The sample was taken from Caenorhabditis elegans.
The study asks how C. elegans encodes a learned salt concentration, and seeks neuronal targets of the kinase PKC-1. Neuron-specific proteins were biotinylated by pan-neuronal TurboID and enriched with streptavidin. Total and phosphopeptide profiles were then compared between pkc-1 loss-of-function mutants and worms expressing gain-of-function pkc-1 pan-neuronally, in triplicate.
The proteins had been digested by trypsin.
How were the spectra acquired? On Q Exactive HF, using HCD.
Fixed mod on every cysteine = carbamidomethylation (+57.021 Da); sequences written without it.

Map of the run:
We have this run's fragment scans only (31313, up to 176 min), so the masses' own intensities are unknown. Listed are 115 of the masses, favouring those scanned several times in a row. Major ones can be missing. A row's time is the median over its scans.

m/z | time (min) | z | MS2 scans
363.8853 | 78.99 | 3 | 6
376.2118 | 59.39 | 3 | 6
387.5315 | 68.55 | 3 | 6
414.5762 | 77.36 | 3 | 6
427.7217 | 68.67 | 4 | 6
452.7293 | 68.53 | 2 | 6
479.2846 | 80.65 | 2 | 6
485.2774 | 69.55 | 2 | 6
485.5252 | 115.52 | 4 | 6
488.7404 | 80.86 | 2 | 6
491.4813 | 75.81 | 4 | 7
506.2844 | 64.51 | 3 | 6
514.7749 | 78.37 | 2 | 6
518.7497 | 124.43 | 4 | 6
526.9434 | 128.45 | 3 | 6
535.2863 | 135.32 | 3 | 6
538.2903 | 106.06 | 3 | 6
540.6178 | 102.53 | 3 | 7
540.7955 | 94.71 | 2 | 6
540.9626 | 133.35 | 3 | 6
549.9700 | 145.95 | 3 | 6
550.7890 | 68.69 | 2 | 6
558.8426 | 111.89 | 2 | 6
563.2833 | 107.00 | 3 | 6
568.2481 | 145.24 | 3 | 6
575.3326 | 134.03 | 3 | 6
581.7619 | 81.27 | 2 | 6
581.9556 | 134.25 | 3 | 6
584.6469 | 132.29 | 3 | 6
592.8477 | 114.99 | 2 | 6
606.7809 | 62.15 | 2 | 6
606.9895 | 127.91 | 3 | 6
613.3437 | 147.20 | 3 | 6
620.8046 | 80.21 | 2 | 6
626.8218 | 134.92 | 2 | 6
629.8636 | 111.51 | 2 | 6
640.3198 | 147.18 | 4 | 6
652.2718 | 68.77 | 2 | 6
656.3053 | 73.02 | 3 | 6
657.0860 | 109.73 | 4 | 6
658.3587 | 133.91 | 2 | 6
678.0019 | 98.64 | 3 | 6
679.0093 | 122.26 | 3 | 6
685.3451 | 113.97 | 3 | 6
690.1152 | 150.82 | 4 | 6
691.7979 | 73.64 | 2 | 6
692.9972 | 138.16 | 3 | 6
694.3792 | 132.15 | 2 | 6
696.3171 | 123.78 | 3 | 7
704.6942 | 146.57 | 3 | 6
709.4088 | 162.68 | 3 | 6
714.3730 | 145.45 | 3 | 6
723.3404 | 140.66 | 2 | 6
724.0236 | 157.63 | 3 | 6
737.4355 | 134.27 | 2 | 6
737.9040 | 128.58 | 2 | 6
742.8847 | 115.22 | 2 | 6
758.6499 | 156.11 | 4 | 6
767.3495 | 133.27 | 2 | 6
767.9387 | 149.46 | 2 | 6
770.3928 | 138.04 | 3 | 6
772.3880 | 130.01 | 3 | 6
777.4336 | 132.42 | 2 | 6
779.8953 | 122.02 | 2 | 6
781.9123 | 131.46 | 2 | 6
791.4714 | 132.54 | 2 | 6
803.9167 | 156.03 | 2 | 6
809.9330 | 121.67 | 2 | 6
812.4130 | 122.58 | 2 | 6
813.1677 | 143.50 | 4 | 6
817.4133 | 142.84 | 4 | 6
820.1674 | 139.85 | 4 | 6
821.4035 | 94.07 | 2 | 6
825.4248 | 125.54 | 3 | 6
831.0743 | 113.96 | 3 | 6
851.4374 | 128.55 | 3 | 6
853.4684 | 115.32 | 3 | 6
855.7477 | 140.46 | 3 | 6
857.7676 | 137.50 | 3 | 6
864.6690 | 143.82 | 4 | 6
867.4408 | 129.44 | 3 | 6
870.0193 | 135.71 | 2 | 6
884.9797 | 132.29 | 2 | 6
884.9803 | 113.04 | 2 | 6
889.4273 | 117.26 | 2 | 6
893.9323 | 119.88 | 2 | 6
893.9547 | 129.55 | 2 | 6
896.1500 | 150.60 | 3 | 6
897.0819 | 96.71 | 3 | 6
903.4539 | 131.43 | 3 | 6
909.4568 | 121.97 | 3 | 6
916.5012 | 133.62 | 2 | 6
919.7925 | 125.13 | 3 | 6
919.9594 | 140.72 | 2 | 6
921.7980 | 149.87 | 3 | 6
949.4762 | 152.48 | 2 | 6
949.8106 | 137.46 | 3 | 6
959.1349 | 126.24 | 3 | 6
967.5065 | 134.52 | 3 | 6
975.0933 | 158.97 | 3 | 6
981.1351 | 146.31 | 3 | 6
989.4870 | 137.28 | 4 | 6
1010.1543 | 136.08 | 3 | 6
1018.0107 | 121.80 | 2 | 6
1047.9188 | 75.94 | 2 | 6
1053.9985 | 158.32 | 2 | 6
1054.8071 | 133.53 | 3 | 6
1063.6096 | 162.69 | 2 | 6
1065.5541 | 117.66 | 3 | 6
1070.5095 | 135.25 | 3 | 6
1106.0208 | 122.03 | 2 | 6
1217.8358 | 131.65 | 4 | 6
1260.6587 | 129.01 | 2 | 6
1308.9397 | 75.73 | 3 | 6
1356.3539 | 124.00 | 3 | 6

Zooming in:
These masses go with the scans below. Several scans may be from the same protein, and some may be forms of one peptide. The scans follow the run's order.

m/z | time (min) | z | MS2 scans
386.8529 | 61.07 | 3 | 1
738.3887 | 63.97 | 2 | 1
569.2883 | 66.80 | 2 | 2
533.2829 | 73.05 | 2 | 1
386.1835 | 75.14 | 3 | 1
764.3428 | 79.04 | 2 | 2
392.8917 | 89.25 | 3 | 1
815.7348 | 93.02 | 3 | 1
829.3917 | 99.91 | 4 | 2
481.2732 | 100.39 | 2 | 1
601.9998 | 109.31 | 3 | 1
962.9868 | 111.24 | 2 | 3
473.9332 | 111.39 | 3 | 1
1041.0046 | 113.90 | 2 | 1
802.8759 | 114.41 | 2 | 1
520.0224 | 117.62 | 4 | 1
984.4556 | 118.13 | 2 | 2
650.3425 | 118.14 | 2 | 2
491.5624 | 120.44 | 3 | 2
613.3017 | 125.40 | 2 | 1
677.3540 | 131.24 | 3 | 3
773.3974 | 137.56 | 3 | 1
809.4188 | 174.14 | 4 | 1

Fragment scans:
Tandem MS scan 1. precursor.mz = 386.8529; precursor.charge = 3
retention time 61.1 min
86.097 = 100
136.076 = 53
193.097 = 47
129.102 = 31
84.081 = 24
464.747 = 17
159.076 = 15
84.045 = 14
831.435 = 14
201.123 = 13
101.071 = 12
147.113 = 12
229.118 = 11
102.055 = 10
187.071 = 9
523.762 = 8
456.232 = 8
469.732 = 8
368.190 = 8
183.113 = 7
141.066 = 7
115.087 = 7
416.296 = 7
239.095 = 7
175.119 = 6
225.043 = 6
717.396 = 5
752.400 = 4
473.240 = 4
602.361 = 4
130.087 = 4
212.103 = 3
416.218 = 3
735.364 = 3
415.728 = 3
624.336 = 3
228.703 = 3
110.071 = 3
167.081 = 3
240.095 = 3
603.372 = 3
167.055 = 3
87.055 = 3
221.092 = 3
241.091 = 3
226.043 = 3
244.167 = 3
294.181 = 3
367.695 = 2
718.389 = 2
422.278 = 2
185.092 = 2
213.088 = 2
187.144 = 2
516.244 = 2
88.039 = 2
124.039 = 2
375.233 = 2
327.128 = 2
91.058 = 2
Annotation:
147.113	y1
294.181	y2
422.278	y3
624.336	y5
752.400	y6
469.732	y8²⁺
221.092	b2
129.102	y1-H2O
130.087	y1-NH3
735.364	y6-NH3
367.695	y6-H2O²⁺
368.190	y6-NH3²⁺
193.097	a2
84.045	Imm-E-H2O
84.081	Imm-K-NH3
88.039	Imm-D
101.071	Imm-Q
102.055	Imm-E
136.076	Imm-Y
Putative peptide: GYGEQSDKFK, probability 99%

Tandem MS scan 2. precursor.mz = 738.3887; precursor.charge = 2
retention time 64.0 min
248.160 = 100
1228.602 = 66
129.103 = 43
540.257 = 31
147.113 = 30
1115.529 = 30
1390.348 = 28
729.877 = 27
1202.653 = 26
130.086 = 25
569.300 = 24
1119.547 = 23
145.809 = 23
Annotation:
147.113	y1
248.160	y2
1119.547	y10
569.300	b5
1115.529	b10
1228.602	b11
129.103	y1-H2O
130.086	y1-NH3
729.877	precursor-NH3²⁺
Putative peptide: SLRPDTENTTITK, probability 90%

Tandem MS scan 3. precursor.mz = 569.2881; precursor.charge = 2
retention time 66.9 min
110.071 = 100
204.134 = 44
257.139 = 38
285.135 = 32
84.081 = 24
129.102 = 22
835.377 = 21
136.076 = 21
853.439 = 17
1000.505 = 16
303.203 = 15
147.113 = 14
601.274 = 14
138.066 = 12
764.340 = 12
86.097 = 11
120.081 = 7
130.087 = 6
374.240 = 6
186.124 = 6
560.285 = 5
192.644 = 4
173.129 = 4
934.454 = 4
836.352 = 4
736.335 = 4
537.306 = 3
Annotation:
147.113	y1
204.134	y2
303.203	y3
374.240	y4
537.306	y5
853.439	y9
1000.505	y10
285.135	b2
601.274	b6
764.340	b7
835.377	b8
934.454	b9
129.102	y1-H2O
130.087	y1-NH3
186.124	y2-H2O
257.139	a2
560.285	precursor-H2O²⁺
84.081	Imm-K-NH3
110.071	Imm-H
120.081	Imm-F
136.076	Imm-Y
Putative peptide: HFGSTAYAVGK, probability 99%

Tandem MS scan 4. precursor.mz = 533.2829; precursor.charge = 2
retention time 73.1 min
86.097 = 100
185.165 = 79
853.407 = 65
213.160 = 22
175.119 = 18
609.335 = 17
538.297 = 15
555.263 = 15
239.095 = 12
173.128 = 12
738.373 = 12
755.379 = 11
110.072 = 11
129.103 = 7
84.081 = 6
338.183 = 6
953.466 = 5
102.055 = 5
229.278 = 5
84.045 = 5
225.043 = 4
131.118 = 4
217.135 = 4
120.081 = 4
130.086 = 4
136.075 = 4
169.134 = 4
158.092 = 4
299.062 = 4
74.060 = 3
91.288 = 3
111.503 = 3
Annotation:
175.119	y1
338.183	y2
538.297	y4
609.335	y5
738.373	y6
853.407	y7
213.160	b2
158.092	y1-NH3
185.165	a2
74.060	Imm-T
84.045	Imm-E-H2O
86.097	Imm-L/I
102.055	Imm-E
136.075	Imm-Y
Putative peptide: LVDEAVTYR, probability 99%

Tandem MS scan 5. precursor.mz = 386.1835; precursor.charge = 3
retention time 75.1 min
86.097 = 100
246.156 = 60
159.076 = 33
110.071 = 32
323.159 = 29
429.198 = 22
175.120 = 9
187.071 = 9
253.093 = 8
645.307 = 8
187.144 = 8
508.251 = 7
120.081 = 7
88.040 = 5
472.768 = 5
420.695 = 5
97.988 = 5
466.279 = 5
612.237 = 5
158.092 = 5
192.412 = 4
Annotation:
175.120	y1
246.156	y2
508.251	y4
645.307	y5
323.159	y5²⁺
429.198	y7²⁺
187.071	b2
158.092	y1-NH3
88.040	a1
159.076	a2
253.093	int DH
612.237	int PDHFD
86.097	Imm-L/I
110.071	Imm-H
120.081	Imm-F
Putative peptide: DAIPDHFDAR, probability 99%

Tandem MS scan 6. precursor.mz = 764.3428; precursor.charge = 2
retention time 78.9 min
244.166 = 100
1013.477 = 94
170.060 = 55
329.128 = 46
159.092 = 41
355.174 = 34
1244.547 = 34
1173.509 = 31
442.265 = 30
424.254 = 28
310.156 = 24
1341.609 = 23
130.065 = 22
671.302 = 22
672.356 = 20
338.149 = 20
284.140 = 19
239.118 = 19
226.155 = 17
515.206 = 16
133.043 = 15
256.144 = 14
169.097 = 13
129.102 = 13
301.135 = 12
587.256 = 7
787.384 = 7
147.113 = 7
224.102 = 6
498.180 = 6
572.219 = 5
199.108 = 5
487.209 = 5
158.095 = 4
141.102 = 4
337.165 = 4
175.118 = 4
Annotation:
147.113	y1
244.166	y2
442.265	y4
672.356	y6
787.384	y7
1013.477	y9
1173.509	y10
587.256	y10²⁺
1244.547	y11
1341.609	y12
671.302	y12²⁺
284.140	b2
355.174	b3
515.206	b4
129.102	y1-H2O
226.155	y2-H2O
424.254	y4-H2O
337.165	b3-H2O
256.144	a2
487.209	a4
141.102	int PA-CO
169.097	int PA
199.108	int PT
329.128	int PAC
572.219	int PEDTE
133.043	Imm-C(cam)
159.092	Imm-W
Putative peptide: WPACPEDTEPTPK, probability 99%

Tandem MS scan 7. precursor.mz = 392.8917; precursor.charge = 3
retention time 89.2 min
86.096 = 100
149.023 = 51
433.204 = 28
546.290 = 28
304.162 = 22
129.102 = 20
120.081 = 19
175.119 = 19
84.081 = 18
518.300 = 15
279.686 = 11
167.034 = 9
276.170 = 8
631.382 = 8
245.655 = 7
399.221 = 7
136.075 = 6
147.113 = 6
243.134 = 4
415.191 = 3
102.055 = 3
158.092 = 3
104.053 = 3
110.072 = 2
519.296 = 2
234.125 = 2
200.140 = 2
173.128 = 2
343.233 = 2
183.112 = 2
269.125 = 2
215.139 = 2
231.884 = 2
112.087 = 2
Annotation:
175.119	y1
304.162	y2
433.204	y3
546.290	y4
276.170	b2
518.300	b4
631.382	b5
158.092	y1-NH3
415.191	y3-H2O
215.139	int EI-CO
243.134	int EI
84.081	Imm-K-NH3
86.096	Imm-L/I
102.055	Imm-E
112.087	Imm-R-NH3
120.081	Imm-F
Putative peptide: FKEILLEER, probability 99%

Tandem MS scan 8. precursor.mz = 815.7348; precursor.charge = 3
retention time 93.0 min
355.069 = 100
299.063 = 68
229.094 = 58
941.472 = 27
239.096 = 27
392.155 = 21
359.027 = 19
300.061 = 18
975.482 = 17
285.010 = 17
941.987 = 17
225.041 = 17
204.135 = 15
Annotation:
204.135	y2
941.472	y17²⁺
229.094	b2
392.155	b3
Putative peptide: NNYATPYLQDKHFGSTAYAVGK, probability 60%

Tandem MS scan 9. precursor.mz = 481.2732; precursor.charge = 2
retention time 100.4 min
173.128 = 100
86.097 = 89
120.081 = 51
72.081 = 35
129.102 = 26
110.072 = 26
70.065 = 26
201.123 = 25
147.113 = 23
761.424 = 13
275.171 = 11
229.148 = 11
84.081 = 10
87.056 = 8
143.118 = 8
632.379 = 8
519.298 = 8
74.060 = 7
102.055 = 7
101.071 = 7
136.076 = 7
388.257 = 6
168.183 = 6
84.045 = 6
Annotation:
147.113	y1
275.171	y3
388.257	y4
519.298	y5
632.379	y6
761.424	y7
201.123	b2
129.102	y1-H2O
173.128	a2
84.045	Imm-E-H2O
84.081	Imm-K-NH3
86.097	Imm-L/I
102.055	Imm-E
Putative peptide: SLELMLGAK, probability 99%

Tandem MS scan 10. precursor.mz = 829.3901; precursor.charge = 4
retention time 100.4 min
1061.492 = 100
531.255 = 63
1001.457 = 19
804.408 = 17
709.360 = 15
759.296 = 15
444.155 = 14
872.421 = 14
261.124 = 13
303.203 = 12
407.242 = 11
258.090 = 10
Annotation:
303.203	y3
804.408	y8
1061.492	y10
531.255	y10²⁺
407.242	b4
709.360	b8
872.421	b9
1001.457	b10
258.090	int PC
261.124	int PY
444.155	int PCGE
Putative peptide: HGLVTGGSYETQFGCKPYSIAPCGETVN[Deamidated]GVK, probability 60%

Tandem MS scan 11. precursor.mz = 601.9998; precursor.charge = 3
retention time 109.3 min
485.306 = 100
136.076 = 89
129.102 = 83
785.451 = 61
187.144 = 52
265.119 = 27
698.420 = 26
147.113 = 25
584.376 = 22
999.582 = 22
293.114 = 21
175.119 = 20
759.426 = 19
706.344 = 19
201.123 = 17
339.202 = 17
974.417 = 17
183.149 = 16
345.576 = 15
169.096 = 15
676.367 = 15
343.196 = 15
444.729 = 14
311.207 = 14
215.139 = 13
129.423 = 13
Annotation:
147.113	y1
485.306	y5
584.376	y6
698.420	y7
785.451	y8
999.582	y10
293.114	b2
706.344	b7
129.102	y1-H2O
265.119	a2
169.096	int PA
187.144	int TL-CO
201.123	int VT
215.139	int TL
339.202	int VPAA
343.196	int AGTL
136.076	Imm-Y
Putative peptide: YEAAGTLVTLSNVPAAVK, probability 90%

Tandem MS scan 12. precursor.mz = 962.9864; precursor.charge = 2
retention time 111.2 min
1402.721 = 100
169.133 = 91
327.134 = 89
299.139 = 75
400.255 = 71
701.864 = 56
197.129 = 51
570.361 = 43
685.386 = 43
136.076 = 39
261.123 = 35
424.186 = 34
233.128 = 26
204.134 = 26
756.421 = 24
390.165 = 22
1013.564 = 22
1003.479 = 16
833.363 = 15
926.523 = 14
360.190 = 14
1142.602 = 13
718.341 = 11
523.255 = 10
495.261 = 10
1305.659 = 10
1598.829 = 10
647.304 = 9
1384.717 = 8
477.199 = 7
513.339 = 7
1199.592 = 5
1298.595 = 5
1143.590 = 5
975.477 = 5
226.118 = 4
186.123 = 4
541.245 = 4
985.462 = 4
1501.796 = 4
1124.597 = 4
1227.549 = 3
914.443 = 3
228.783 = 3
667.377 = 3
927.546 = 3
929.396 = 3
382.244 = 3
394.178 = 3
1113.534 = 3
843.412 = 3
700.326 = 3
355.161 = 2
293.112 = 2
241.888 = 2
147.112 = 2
Annotation: nothing assigned
Putative peptide: no reliable match

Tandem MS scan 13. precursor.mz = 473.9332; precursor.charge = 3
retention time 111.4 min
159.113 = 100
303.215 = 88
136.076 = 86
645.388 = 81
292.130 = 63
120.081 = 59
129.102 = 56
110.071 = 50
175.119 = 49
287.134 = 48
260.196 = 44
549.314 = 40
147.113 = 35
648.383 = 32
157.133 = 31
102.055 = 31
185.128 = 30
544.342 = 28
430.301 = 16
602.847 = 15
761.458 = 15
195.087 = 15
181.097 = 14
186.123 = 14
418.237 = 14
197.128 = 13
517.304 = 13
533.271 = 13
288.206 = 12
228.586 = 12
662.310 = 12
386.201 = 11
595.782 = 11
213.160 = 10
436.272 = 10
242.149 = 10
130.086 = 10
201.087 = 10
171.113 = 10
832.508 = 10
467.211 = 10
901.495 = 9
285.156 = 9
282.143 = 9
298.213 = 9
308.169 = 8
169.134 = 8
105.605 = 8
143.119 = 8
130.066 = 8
Annotation:
147.113	y1
260.196	y2
430.301	y4
544.342	y5
645.388	y6
292.130	b2
533.271	b5
662.310	b6
129.102	y1-H2O
130.086	y1-NH3
242.149	int VAA
285.156	int NAV
287.134	int TNA
386.201	int TNAV
102.055	Imm-E
136.076	Imm-Y
Putative peptide: YQVAAEITNAVLK, probability 99%

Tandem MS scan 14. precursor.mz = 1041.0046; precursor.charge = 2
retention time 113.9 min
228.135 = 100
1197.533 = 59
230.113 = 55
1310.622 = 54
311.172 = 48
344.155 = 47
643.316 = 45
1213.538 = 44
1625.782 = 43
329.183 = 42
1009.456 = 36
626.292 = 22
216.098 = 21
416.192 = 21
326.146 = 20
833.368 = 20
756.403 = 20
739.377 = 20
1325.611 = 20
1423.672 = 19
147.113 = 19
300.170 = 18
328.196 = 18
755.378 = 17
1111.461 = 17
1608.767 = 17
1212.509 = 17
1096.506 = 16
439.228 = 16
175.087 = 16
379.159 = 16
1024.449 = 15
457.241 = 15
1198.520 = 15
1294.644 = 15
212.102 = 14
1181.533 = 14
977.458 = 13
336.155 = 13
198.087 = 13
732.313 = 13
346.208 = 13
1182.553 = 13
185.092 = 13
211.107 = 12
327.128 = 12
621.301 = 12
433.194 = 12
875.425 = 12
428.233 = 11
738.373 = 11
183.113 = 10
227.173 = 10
Annotation: nothing assigned
Putative peptide: no confident match

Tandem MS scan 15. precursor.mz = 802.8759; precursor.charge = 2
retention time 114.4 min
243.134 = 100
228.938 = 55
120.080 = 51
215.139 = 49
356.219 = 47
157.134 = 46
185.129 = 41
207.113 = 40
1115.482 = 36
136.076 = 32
Annotation:
1115.482	y9
185.129	b2
157.134	a2
120.080	Imm-F
Putative peptide: IASFADTVQMCFSK, probability 60%

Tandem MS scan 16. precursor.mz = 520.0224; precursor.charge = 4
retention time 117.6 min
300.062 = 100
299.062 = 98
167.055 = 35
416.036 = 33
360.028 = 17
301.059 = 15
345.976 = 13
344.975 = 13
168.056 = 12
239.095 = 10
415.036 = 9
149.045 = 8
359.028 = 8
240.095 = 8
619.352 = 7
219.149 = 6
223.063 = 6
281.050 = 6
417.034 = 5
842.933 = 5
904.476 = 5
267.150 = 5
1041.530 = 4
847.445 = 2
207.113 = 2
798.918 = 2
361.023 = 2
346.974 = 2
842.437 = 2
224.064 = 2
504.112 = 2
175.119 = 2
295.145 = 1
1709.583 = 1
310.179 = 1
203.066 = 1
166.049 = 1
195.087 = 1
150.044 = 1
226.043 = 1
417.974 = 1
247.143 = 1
Annotation:
175.119	y1
619.352	y5
310.179	y5²⁺
847.445	y7
904.476	y8
1041.530	y9
798.918	y14²⁺
842.437	y15²⁺
247.143	b2
842.933	b15-H2O²⁺
219.149	a2
Putative peptide: VFFSDVNKVHGPMPFSLR, probability 90%

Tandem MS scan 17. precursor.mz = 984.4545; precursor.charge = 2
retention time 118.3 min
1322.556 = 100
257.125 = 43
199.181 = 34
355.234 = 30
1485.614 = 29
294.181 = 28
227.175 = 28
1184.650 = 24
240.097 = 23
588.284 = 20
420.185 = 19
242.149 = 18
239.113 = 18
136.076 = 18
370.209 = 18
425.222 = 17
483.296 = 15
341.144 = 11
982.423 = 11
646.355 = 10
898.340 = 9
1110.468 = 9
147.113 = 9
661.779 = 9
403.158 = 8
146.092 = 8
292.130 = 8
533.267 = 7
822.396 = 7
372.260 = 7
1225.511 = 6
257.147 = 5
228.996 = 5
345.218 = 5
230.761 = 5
Annotation:
147.113	y1
294.181	y2
425.222	y3
588.284	y4
982.423	y7
1110.468	y8
1225.511	y9
1322.556	y10
661.779	y10²⁺
1485.614	y11
227.175	b2
355.234	b3
483.296	b4
646.355	b5
199.181	a2
242.149	int LQ
257.125	int QQ
292.130	int QY
341.144	int PDQ
370.209	int LQQ
420.185	int QQY
136.076	Imm-Y
Putative peptide: ILQQYPDQCSFYMFK, probability 99%

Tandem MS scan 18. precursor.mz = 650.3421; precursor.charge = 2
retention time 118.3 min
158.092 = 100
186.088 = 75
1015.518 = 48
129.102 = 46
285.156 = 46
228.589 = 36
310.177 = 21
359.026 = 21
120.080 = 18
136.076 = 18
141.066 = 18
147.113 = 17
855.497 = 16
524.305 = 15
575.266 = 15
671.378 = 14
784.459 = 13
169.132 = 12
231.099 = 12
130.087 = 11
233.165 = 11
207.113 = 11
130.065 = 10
Annotation:
147.113	y1
310.177	y2
524.305	y4
671.378	y5
784.459	y6
855.497	y7
1015.518	y8
186.088	b2
285.156	b3
129.102	y1-H2O
130.087	y1-NH3
158.092	a2
120.080	Imm-F
136.076	Imm-Y
Putative peptide: NAVCAIFTIYK, probability 99%

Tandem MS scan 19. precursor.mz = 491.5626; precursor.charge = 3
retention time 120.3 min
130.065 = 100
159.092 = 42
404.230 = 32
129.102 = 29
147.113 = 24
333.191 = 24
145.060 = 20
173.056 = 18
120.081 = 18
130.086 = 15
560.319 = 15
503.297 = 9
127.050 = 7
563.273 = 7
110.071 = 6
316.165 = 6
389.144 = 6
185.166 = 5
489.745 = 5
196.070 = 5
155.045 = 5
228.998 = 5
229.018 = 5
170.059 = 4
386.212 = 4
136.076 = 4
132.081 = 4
Annotation: nothing assigned
Putative peptide: unassigned

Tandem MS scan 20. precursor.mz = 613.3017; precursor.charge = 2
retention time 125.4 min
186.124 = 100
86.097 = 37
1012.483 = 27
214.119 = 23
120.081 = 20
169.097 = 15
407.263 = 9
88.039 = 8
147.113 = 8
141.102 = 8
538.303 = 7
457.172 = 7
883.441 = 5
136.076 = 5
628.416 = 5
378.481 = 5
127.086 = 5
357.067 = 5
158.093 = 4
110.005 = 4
Annotation:
147.113	y1
407.263	y3
538.303	y4
883.441	y7
1012.483	y8
214.119	b2
186.124	a2
86.097	Imm-L/I
88.039	Imm-D
120.081	Imm-F
Putative peptide: NVEDMVMFLK, probability 99%

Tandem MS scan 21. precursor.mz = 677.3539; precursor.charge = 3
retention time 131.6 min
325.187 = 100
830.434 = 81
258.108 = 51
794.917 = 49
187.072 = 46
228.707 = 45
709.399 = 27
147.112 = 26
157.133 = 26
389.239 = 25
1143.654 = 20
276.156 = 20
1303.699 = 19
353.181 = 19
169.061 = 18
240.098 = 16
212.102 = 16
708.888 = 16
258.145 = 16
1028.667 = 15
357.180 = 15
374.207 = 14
Annotation:
147.112	y1
276.156	y2
389.239	y3
1143.654	y10
1303.699	y11
708.888	y12²⁺
794.917	y14²⁺
830.434	y15²⁺
187.072	b2
258.108	b3
258.145	y2-H2O
169.061	b2-H2O
240.098	b3-H2O
353.181	b4-H2O
Putative peptide: EGAIAGDLCDLGDKLILEK, probability 99%

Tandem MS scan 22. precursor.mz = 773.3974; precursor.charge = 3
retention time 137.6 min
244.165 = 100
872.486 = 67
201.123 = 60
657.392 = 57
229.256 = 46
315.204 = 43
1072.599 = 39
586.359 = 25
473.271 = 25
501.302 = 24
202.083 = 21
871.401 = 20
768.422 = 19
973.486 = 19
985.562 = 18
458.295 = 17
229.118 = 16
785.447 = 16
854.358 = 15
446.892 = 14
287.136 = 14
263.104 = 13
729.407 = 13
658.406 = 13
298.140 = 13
Annotation:
244.165	y2
315.204	y3
473.271	y5
586.359	y6
657.392	y7
785.447	y8
872.486	y9
985.562	y10
1072.599	y11
202.083	b2
871.401	b8
768.422	y8-NH3
854.358	b8-NH3
201.123	int LS
229.118	int DL
263.104	int FD
287.136	int SQA
Putative peptide: SNQQGENLFDLSLSQALGTAPK, probability 90%

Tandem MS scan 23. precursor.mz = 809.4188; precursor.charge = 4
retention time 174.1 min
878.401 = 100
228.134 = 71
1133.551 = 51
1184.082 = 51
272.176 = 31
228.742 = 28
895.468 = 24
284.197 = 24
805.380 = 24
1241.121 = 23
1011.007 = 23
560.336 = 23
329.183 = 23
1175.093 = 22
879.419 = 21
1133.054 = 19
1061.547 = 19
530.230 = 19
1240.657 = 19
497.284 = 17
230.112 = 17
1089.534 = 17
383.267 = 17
Annotation: nothing assigned
Putative peptide: none found

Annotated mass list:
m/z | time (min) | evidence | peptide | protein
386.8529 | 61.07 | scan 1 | GYGEQSDKFK | pmt-2
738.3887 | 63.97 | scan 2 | SLRPDTENTTITK | Peptidase M24 domain-containing protein (Q9N5B3)
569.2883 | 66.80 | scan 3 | HFGSTAYAVGK | cpr-5 (or a close relative)
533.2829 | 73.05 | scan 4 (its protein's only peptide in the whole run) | LVDEAVTYR | ndx-1 (rests on one peptide)
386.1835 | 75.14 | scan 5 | DAIPDHFDAR | cpr-5
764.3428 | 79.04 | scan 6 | WPACPEDTEPTPK | cpr-5
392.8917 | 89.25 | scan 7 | FKEILLEER | pmt-2
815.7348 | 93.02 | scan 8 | NNYATPYLQDKHFGSTAYAVGK (uncertain) | cpr-5, if the peptide is right
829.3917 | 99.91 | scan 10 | HGLVTGGSYETQFGCKPYSIAPCGETVN[Deamidated]GVK (uncertain) | cpr-5, if the peptide is right
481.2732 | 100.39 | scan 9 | SLELMLGAK | copb-1
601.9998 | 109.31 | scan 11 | YEAAGTLVTLSNVPAAVK | copb-1
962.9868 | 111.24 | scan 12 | unlabelled | -
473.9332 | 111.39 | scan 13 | YQVAAEITNAVLK | Peptidase M24 domain-containing protein (Q9N5B3)
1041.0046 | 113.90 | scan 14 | unlabelled | -
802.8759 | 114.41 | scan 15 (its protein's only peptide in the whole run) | IASFADTVQMCFSK (uncertain) | R102.4, if the peptide is right (rests on one peptide)
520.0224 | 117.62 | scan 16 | VFFSDVNKVHGPMPFSLR | Peptidase M24 domain-containing protein (Q9N5B3)
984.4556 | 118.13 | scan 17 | ILQQYPDQCSFYMFK | ldp-1
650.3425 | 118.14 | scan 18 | NAVCAIFTIYK | copb-1
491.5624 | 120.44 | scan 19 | unlabelled | -
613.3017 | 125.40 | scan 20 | NVEDMVMFLK | copb-1
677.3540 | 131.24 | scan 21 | EGAIAGDLCDLGDKLILEK | Peptidase M24 domain-containing protein (Q9N5B3)
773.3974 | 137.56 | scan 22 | SNQQGENLFDLSLSQALGTAPK | copb-1
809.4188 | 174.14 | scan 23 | unlabelled | -

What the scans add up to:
- Scans 1 and 7: 2 peptides of Phosphoethanolamine N-methyltransferase 2 (pmt-2, Q22993). These scans cover residues 332-341 and 378-386 of its 437 residues.
- Scans 2, 13, 16 and 21: 4 peptides of Peptidase M24 domain-containing protein (CELE_W08E12.7, Q9N5B3). These scans cover residues 32-44, 52-70, 167-179 and 275-292 of its 391 residues.
- Scans 3, 5 and 6: 3 peptides of Cathepsin B-like cysteine proteinase 5 (cpr-5, P43509). These scans cover residues 80-89, 200-212 and 232-242 of its 344 residues. 1 of the peptides could also come from a close relative. Scans 8 and 10 may belong here too.
- Scans 9, 11, 18, 20 and 22: 5 peptides of Coatomer subunit beta (copb-1, Q9TYL9). These scans cover residues 155-165, 263-280, 353-362, 641-649 and 690-711 of its 971 residues.